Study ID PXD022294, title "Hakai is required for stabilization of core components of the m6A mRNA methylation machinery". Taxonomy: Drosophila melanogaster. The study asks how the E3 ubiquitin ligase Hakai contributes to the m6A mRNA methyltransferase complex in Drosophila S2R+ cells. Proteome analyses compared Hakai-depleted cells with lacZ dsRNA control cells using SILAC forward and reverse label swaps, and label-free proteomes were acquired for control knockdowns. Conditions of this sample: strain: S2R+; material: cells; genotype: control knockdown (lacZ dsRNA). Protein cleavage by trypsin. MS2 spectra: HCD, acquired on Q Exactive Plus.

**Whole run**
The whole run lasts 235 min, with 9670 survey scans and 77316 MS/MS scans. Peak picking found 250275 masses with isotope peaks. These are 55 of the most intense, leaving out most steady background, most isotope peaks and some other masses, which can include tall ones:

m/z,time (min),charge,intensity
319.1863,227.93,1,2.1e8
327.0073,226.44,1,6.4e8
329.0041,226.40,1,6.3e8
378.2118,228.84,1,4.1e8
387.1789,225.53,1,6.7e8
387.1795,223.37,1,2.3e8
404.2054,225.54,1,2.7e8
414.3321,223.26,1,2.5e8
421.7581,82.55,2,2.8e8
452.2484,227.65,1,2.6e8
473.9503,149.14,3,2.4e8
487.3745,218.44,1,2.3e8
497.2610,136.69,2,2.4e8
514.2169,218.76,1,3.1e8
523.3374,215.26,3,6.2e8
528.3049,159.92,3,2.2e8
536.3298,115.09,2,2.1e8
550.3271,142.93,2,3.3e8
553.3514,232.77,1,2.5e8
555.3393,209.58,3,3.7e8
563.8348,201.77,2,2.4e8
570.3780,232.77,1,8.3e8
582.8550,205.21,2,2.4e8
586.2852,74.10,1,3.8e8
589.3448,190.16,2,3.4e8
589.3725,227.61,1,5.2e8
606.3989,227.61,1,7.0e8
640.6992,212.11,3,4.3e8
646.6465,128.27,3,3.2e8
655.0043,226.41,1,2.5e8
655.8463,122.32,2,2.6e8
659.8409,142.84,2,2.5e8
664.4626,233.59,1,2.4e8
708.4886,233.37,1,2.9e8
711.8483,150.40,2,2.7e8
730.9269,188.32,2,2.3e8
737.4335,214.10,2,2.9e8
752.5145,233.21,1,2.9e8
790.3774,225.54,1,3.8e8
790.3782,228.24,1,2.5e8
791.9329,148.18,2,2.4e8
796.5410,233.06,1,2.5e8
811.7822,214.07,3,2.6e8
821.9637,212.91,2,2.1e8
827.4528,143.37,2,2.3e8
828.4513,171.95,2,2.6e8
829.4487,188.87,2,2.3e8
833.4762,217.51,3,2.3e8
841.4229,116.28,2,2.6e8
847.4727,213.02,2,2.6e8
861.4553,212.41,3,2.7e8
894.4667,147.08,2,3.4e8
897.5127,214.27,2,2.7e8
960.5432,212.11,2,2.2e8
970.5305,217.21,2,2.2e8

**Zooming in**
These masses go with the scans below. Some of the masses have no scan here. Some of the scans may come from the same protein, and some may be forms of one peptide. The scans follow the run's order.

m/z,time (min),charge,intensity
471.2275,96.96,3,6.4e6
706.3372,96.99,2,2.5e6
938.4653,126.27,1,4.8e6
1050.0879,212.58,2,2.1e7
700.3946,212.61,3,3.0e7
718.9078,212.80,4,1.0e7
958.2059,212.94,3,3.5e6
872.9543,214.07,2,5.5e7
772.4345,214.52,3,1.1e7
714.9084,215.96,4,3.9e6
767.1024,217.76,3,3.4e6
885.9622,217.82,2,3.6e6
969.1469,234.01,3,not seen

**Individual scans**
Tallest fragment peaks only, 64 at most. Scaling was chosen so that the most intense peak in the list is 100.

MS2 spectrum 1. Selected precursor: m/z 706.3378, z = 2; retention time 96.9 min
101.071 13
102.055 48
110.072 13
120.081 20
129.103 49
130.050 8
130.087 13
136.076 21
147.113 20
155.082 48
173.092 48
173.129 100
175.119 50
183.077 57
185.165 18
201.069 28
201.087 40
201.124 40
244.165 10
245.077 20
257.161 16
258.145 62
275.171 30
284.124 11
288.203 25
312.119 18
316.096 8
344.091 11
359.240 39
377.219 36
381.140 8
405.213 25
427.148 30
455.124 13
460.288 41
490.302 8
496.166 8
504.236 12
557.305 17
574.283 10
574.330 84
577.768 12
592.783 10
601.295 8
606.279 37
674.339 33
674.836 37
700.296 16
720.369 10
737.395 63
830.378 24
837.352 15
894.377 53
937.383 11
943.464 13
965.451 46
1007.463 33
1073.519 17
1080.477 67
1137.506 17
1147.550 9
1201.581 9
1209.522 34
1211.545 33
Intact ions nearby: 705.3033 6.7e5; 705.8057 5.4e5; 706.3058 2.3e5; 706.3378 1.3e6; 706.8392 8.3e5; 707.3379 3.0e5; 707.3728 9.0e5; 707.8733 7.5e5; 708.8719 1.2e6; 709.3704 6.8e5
Best candidate: SIGFIGHYM[+15.9949]DQK
Reliability: 99%
Competing matches: none found
Source protein: ATP-citrate synthase (Acly, Q7KN85)
Annotated peaks:
173.129	a2
258.145	b3
894.377	y7
129.103	y1-H2O
201.124	b2
674.836	prec-CH4SO++ isotope
606.279	y10++
377.219	a4
1211.545	y10
674.339	prec-CH4SO++
1007.463	y8
275.171	y2
405.213	b4
830.378	y7-CH4SO
136.076	imm(Y)
120.081	imm(F)
147.113	y1
1137.506	b10
557.305	b6-H2O
257.161	y2-H2O
700.296	y5
837.352	y6
943.464	y8-CH4SO
130.087	y1-NH3
110.072	imm(H)
101.071	imm(Q)
577.768	y9++
504.236	y8++
574.283	y10-CH4SO++
1147.550	y10-CH4SO

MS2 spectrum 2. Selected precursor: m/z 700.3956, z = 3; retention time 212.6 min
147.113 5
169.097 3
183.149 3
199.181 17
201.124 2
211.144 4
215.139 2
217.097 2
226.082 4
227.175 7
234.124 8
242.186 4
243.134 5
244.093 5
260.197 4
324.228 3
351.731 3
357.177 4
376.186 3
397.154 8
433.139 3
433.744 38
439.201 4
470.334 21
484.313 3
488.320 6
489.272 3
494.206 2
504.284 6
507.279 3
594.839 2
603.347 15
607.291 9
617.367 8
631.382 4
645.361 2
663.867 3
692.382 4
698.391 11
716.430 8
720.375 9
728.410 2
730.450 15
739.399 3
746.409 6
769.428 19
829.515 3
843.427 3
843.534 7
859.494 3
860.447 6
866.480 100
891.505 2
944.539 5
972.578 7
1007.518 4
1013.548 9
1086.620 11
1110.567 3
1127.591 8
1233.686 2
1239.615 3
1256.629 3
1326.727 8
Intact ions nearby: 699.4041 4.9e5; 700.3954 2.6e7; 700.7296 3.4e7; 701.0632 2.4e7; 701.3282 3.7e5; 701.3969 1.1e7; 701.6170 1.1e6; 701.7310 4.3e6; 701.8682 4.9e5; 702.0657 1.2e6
Best candidate: IIKEFVLENFPAC[+125.0477]PLLK
Reliability: 90%
Competing matches: none found
Source protein: ATP-citrate synthase (Acly, Q7KN85)
Annotated peaks:
866.480	y7
433.744	y7++
470.334	y4
769.428	y6
199.181	a2
730.450	b6
698.391	y5
1086.620	b9
720.375	internal PAC[+125.0477]PLL
1013.548	y8
607.291	internal PAC[+125.0477]PL
1127.591	y9
397.154	internal PAC[+125.0477]
972.578	b8
843.534	b7
227.175	b2
504.284	internal KEFV
243.134	internal LE
244.093	internal EN
147.113	y1
692.382	b12-H2O++
357.177	internal LEN
211.144	internal PL
260.197	y2
226.082	internal EN-H2O
439.201	internal C[+125.0477]PL
631.382	b5
242.186	y2-H2O
169.097	internal PA
376.186	internal EFV
324.228	internal PLL
183.149	internal PL-CO
507.279	y8++
484.313	b4
1110.567	y9-NH3
1239.615	y10-NH3
489.272	internal EFVL
1256.629	y10
215.139	internal LE-CO
1233.686	b10
494.206	internal PAC[+125.0477]P

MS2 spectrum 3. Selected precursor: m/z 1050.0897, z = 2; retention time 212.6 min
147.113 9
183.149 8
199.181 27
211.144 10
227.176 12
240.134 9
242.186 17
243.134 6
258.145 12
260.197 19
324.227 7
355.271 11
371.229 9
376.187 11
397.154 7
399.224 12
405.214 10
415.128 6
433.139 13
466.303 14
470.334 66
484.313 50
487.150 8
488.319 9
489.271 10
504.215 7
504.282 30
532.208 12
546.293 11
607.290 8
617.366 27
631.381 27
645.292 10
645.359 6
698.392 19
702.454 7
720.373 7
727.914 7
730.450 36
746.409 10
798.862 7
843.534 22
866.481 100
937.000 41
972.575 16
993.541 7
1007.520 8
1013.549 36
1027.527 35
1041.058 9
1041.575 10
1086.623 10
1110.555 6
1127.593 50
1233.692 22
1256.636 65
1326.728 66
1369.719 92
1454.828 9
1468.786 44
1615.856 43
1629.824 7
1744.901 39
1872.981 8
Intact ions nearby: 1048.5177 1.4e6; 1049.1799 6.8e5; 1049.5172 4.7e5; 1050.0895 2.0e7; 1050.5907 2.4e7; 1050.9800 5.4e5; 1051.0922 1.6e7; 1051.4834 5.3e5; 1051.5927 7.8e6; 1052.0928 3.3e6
Same neutral mass as scan 2, in a different charge state and at about the same time. The peaks in common include that scan's y1, y2, y4, y5, y7, y8, y9 and y10.
Best candidate: IIKEFVLENFPAC[+125.0477]PLLK
Reliability: 90%
Competing matches: none found
Source protein: ATP-citrate synthase (Acly, Q7KN85)
Annotated peaks:
866.481	y7
1369.719	y11
470.334	y4
1256.636	y10
484.313	b4
1127.593	y9
1468.786	y12
1615.856	y13
937.000	y15++
1744.901	y14
1013.549	y8
730.450	b6
504.282	internal KEFV
199.181	a2
631.381	b5
843.534	b7
1233.692	b10
698.392	y5
260.197	y2
242.186	y2-H2O
972.575	b8
466.303	b4-H2O
258.145	internal KE
227.176	b2
376.187	internal EFV
355.271	b3
1086.623	b9
1041.575	prec-NH3++
405.214	internal KEF
211.144	internal PL
489.271	internal EFVL
147.113	y1
371.229	internal IKE
240.134	internal KE-H2O
183.149	internal PL-CO
607.290	internal PAC[+125.0477]PL
1872.981	y15
1629.824	b13
397.154	internal PAC[+125.0477]
720.373	internal PAC[+125.0477]PLL
702.454	a6
324.227	internal PLL
993.541	y16++
243.134	internal LE

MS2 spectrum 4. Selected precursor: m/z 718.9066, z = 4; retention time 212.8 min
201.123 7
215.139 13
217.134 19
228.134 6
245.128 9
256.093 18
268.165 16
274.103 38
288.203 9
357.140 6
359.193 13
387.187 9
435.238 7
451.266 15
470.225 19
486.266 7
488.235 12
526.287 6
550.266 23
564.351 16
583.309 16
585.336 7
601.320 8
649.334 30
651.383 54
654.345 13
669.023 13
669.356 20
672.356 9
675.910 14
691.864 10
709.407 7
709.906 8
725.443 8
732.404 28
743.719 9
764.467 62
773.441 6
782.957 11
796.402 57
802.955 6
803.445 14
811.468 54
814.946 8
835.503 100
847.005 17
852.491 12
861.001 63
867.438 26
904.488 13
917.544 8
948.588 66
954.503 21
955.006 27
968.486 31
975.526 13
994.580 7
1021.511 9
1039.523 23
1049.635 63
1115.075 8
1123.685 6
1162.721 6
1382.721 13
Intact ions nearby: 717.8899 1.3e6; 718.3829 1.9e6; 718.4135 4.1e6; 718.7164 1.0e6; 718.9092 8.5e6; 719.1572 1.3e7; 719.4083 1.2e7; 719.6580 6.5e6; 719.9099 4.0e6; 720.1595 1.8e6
Best candidate: ITTNKKPNLILNVDGVIATAFVDM[+15.9949]LR
Reliability: 99%
Competing matches: none found
Source protein: ATP-citrate synthase (Acly, Q7KN85)
Annotated peaks:
861.001	b16++
796.402	y6
811.468	b15++
968.486	y8
649.334	y5
732.404	y6-CH4SO
867.438	y7
550.266	y4
1039.523	y9
675.910	b12++
803.445	y7-CH4SO
215.139	b2
975.526	y9-CH4SO
904.488	y8-CH4SO
852.491	b16-NH3++
782.957	b14++
1021.511	y9-H2O
288.203	y2
725.443	b13++
917.544	b17++
486.266	y4-CH4SO
435.238	y3
585.336	y5-CH4SO
994.580	b19-H2O++
1123.685	b10
802.955	b15-NH3++

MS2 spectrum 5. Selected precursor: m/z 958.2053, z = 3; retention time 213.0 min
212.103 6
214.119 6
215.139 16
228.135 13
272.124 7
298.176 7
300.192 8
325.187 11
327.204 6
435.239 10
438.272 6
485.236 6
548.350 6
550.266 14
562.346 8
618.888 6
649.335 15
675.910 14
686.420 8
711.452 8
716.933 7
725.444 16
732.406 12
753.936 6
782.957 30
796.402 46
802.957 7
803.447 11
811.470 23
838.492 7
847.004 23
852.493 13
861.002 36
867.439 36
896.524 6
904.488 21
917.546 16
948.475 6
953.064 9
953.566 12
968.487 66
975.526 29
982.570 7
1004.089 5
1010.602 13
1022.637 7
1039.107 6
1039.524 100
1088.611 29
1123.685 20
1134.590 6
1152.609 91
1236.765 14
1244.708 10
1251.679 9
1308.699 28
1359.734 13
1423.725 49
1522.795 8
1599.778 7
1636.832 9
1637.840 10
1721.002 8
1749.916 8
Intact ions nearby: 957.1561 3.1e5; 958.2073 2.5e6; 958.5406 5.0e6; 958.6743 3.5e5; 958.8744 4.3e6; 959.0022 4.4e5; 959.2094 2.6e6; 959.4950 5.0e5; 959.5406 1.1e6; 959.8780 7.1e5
The same neutral mass as scan 4, in a different charge state and at about the same time. Shared peaks include scan 4's b17++, y3, y4, y5, y6, y7, y8 and y9.
Best candidate: ITTNKKPNLILNVDGVIATAFVDM[+15.9949]LR
Reliability: 99%
Competing matches: none found
Source protein: ATP-citrate synthase (Acly, Q7KN85)
Annotated peaks:
1039.524	y9
1152.609	y10
968.487	y8
1423.725	y13
796.402	y6
867.439	y7
861.002	b16++
782.957	b14++
975.526	y9-CH4SO
1088.611	y10-CH4SO
1308.699	y12
811.470	b15++
904.488	y8-CH4SO
1123.685	b10
725.444	b13++
917.546	b17++
215.139	b2
649.335	y5
1236.765	b11
675.910	b12++
550.266	y4
228.135	internal NL
852.493	b16-NH3++
1010.602	b9
1359.734	y13-CH4SO
953.566	b18++ isotope
732.406	y6-CH4SO
325.187	internal PNL
803.447	y7-CH4SO
1244.708	y12-CH4SO
1637.840	y15 isotope
435.239	y3
1636.832	y15
1251.679	y11
953.064	b18++
686.420	b6
1522.795	y14
562.346	b10++
1749.916	y16
1721.002	b16
272.124	internal VDG
298.176	b3-H2O
716.933	b13-NH3++
802.957	b15-NH3++
214.119	internal NV
327.204	internal LNV
1134.590	y10-H2O
438.272	internal PNLI
212.103	internal PN
1039.107	b20++
618.888	b11++

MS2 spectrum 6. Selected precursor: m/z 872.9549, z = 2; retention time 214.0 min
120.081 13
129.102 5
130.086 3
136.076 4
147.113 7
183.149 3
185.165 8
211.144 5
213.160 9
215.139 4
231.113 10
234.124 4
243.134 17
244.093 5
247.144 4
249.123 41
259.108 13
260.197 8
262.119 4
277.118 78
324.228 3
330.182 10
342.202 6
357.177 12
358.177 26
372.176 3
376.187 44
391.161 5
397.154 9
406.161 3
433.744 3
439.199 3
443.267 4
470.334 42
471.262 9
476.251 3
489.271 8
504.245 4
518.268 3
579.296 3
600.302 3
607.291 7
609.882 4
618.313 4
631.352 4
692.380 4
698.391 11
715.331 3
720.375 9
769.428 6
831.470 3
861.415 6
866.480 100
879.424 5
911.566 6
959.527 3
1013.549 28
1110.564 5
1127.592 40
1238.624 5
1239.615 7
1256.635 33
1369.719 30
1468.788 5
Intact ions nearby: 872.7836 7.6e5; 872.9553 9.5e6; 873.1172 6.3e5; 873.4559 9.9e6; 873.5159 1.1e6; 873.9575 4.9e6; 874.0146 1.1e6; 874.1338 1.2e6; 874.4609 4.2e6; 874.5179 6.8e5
Against scan 3, the neutral mass is about 354.27 Da lighter. Recurring here: that scan's y4, y5, y7, y8, y9, y10, y11 and y12. Shifted by that mass: scan 3's b5 to 277.118 (b2 here), b6 to 376.187 (b3 here), b7 to 489.271 (b4 here), b8 to 618.313 (b5 here), b10 to 879.424 (b7 here).
Best candidate: EFVLENFPAC[+125.0477]PLLK
Reliability: 99%
Competing matches: none found
Source protein: ATP-citrate synthase (Acly, Q7KN85)
Annotated peaks:
866.480	y7
277.118	b2
376.187	b3
470.334	y4
249.123	a2
1127.592	y9
1256.635	y10
1369.719	y11
1013.549	y8
358.177	b3-H2O
243.134	internal LE
259.108	b2-H2O
120.081	imm(F)
357.177	internal LEN
698.391	y5
213.160	internal VL
720.375	internal PAC[+125.0477]PLL
471.262	b4-H2O
397.154	internal PAC[+125.0477]
260.197	y2
185.165	internal VL-CO
489.271	b4
147.113	y1
607.291	internal PAC[+125.0477]PL
1239.615	y10-NH3
769.428	y6
861.415	b7-H2O
342.202	internal VLE
879.424	b7
211.144	internal PL
1468.788	y12
391.161	internal ENF
1238.624	y10-H2O
129.102	y1-H2O
244.093	internal EN
1110.564	y9-NH3
618.313	b5
215.139	internal LE-CO
247.144	internal FV
262.119	internal NF
234.124	internal NF-CO
504.245	internal LENF
715.331	b6-NH3
324.228	internal PLL
433.744	y7++
183.149	internal PL-CO
600.302	b5-H2O
130.086	y1-NH3
439.199	internal C[+125.0477]PL

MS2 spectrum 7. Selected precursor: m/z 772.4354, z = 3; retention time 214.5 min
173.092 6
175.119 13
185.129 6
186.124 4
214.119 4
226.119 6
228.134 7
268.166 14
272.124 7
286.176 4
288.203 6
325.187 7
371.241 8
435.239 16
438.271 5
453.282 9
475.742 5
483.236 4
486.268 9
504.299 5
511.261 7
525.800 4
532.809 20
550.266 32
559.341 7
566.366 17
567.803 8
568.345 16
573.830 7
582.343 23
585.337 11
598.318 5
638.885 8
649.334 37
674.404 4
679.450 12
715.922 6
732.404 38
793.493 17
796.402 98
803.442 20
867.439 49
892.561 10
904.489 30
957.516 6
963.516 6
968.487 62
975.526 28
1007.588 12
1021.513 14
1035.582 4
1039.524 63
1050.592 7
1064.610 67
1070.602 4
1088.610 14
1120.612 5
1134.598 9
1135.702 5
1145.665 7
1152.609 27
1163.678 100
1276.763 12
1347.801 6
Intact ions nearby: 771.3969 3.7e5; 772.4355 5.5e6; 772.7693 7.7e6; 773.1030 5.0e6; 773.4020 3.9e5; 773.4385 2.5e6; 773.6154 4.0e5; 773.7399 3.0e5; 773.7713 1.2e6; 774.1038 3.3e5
Relative to scan 5, the neutral mass is about 557.31 Da lighter. Recurring here: scan 5's y3, y4, y5, y6, y7, y8, y9 and y10. Shifted by that mass, divided by the ion's charge: scan 5's b9 to 453.282 (b4 here), b10 to 566.366 (b5 here), b11 to 679.450 (b6 here), b14++ to 504.299 (b9++ here), b15++ to 532.809 (b10++ here).
Best candidate: KPNLILNVDGVIATAFVDM[+15.9949]LR
Reliability: 90%
Competing matches: none found
Source protein: ATP-citrate synthase (Acly, Q7KN85)
Annotated peaks:
1163.678	b11
796.402	y6
1064.610	b10
1039.524	y9
968.487	y8
867.439	y7
732.404	y6-CH4SO
649.334	y5
550.266	y4
904.489	y8-CH4SO
975.526	y9-CH4SO
1152.609	y10
582.343	b11++
532.809	b10++
803.442	y7-CH4SO
793.493	b7
566.366	b5
435.239	y3
1021.513	y9-H2O
1088.610	y10-CH4SO
268.166	internal IAT-H2O
175.119	y1
1276.763	b12
1007.588	b9
679.450	b6
585.337	y5-CH4SO
892.561	b8
1134.598	y10-H2O
453.282	b4
486.268	y4-CH4SO
567.803	y10-H2O++
638.885	b12++
371.241	y3-CH4SO
511.261	y9-H2O++
272.124	internal VDG
573.830	b11-NH3++
325.187	internal PNL
1145.665	b11-H2O
228.134	internal NL
185.129	internal IA
173.092	internal AT
288.203	y2
715.922	b14-H2O++
1347.801	b13
504.299	b9++
438.271	b8-NH3++
475.742	y8-H2O++
186.124	internal NV-CO
214.119	internal NV
286.176	internal IAT
674.404	b13++

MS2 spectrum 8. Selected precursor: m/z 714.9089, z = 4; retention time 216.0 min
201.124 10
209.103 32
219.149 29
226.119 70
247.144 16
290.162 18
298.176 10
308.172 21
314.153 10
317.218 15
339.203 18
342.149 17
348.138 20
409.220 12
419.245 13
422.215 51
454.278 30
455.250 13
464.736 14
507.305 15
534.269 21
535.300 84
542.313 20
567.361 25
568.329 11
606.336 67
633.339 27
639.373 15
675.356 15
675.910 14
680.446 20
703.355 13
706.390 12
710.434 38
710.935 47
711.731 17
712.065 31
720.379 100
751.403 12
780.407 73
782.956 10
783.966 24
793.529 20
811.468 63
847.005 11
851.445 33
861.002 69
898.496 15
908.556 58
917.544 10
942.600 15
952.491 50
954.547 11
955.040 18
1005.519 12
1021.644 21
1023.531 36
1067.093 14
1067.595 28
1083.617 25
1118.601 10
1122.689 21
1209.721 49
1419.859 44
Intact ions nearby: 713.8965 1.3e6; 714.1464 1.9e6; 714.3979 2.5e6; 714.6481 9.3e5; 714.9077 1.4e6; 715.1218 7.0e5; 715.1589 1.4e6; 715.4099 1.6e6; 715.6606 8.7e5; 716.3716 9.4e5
Compared with scan 5, the neutral mass is about 15.99 Da lighter. Shared peaks include that scan's b12++, b14++, b15++, b16++ and b17++. Moved by the same mass: scan 5's y3 to 419.245, y4 to 534.269, y5 to 633.339, y6 to 780.407, y7 to 851.445.
Best candidate: ITTNKKPNLILNVDGVIATAFVDMLR
Reliability: 90%
Competing matches: none found
Source protein: ATP-citrate synthase (Acly, Q7KN85)
Annotated peaks:
780.407	y6
861.002	b16++
811.468	b15++
952.491	y8
1023.531	y9
851.445	y7
633.339	y5
534.269	y4
675.910	b12++
419.245	y3
1005.519	y9-H2O
782.956	b14++
298.176	b3-H2O
917.544	b17++
1118.601	y10-H2O
Probable second peptide in the scan: HAVNIANPQLC[+125.0477]FPISTIDLLLHGLK [z=4] - b2 209.103, b3 308.172, y3 317.218, b4 422.215, y4 454.278, b5 535.300, y5 567.361, b6 606.336, y6 680.446, b7 720.379, y7 793.529, y8 908.556, y9 1021.644, y10 1122.689, y11 1209.721, y13 1419.859

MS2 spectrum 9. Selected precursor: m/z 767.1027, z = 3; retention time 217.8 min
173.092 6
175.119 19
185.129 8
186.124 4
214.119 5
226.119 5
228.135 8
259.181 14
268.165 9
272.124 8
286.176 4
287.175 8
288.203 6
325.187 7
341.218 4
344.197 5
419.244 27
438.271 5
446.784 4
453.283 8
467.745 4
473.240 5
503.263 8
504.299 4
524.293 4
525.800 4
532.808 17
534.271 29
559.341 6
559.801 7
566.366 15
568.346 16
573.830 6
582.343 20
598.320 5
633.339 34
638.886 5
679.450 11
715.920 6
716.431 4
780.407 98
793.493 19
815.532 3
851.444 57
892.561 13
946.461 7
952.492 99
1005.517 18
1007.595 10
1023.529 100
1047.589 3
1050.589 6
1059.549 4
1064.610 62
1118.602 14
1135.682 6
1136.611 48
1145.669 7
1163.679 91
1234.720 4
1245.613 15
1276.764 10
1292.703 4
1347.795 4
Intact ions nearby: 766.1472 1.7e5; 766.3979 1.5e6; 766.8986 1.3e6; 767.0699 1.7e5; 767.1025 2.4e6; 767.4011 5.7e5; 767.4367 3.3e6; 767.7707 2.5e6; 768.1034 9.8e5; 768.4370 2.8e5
Against scan 7, this peptide measures about 16.00 Da lighter. Recurring here: that scan's b10++, b11, b11++, b12, b12++, b13, y1 and y2. Moved by the same mass: that scan's y3 to 419.244, y4 to 534.271, y5 to 633.339, y6 to 780.407, y7 to 851.444.
Best candidate: KPNLILNVDGVIATAFVDMLR
Reliability: 99%
Competing matches: none found
Source protein: ATP-citrate synthase (Acly, Q7KN85)
Annotated peaks:
1023.529	y9
952.492	y8
780.407	y6
1163.679	b11
1064.610	b10
851.444	y7
1136.611	y10
633.339	y5
534.271	y4
419.244	y3
582.343	b11++
793.493	b7
175.119	y1
1005.517	y9-H2O
532.808	b10++
566.366	b5
1118.602	y10-H2O
892.561	b8
679.450	b6
1007.595	b9
1276.764	b12
268.165	internal IAT-H2O
272.124	internal VDG
185.129	internal IA
228.135	internal NL
453.283	b4
503.263	y9-H2O++
325.187	internal PNL
1145.669	b11-H2O
559.801	y10-H2O++
288.203	y2
715.920	b14-H2O++
573.830	b11-NH3++
1135.682	a11
173.092	internal AT
214.119	internal NV
438.271	b8-NH3++
638.886	b12++
286.176	internal IAT
1292.703	y12
467.745	y8-H2O++
504.299	b9++
341.218	internal NLI
186.124	internal NV-CO
1347.795	b13
524.293	b10-NH3++
446.784	b8++
1047.589	b10-NH3

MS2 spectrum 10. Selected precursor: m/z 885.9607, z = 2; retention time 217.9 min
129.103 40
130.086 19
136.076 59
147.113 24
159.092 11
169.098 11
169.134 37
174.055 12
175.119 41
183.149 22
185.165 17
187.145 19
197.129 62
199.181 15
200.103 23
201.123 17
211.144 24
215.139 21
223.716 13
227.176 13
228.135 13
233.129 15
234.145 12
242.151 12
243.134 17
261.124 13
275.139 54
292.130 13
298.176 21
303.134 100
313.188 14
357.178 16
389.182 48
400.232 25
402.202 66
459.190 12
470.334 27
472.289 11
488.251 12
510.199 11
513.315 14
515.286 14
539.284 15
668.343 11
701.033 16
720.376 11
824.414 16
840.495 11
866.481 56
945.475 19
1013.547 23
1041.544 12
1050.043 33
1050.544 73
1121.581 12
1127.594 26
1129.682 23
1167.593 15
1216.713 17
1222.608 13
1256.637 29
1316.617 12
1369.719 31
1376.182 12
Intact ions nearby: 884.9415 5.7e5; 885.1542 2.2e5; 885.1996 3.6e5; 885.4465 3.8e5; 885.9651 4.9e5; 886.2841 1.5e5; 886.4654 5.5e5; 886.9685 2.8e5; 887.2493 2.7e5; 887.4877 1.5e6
Relative to scan 6, this peptide measures about 26.01 Da heavier. Shared peaks include that scan's y1, y4, y7, y8, y9, y10 and y11. Moved by the same mass: scan 6's b2 to 303.134, b3 to 402.202, b4 to 515.286.
Best candidate: [+26.0157]-EFVLENFPAC[+125.0477]PLLK
Reliability: 90%
Competing matches: none found
Source protein: ATP-citrate synthase (Acly, Q7KN85)
Annotated peaks:
303.134	b2
402.202	b3
866.481	y7
275.139	a2
129.103	y1-H2O
1369.719	y11
1256.637	y10
470.334	y4
1127.594	y9
147.113	y1
1013.547	y8
130.086	y1-NH3
357.178	internal LEN
515.286	b4
720.376	internal PAC[+125.0477]PLL

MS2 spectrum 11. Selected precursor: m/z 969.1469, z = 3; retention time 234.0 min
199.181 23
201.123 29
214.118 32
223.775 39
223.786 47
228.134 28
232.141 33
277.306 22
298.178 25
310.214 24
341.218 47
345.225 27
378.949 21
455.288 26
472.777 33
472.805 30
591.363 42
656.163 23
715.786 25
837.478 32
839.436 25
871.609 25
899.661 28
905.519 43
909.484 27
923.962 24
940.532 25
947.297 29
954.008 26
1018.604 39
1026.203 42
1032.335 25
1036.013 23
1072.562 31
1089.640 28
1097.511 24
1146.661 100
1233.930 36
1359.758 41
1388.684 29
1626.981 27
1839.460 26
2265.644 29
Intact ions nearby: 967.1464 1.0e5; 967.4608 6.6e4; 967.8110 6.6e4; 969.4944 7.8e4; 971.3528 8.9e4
Best candidate: NSGSFTSEEAQEYINVGAINSLFVLGR as its M+3 isotope
Reliability: 90%
Competing matches: none found
Source protein: ATP-citrate synthase (Acly, Q7KN85)
Annotated peaks:
1146.661	y11
341.218	internal VGAI
905.519	y8
591.363	y5
1018.604	y9
232.141	y2
228.134	internal VGA
1089.640	y10
345.225	y3

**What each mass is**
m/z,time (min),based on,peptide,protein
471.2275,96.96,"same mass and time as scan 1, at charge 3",SIGFIGHYM[+15.9949]DQK,Acly
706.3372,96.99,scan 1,SIGFIGHYM[+15.9949]DQK,Acly
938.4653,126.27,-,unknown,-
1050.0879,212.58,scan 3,IIKEFVLENFPAC[+125.0477]PLLK,Acly
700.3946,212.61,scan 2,IIKEFVLENFPAC[+125.0477]PLLK,Acly
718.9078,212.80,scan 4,ITTNKKPNLILNVDGVIATAFVDM[+15.9949]LR,Acly
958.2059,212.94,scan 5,ITTNKKPNLILNVDGVIATAFVDM[+15.9949]LR,Acly
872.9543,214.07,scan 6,EFVLENFPAC[+125.0477]PLLK,Acly
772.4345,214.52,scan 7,KPNLILNVDGVIATAFVDM[+15.9949]LR,Acly
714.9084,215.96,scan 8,ITTNKKPNLILNVDGVIATAFVDMLR,Acly
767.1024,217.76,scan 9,KPNLILNVDGVIATAFVDMLR,Acly
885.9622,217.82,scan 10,[+26.0157]-EFVLENFPAC[+125.0477]PLLK,Acly
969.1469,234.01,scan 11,NSGSFTSEEAQEYINVGAINSLFVLGR as its M+3 isotope,Acly

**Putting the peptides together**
- Scans 1, 2, 3, 4, 5, 6, 7, 8, 9, 10 and 11: 6 peptides of ATP-citrate synthase (Acly, Q7KN85). These scans cover residues 1001-1017 and 1025-1089 of its 1112 residues.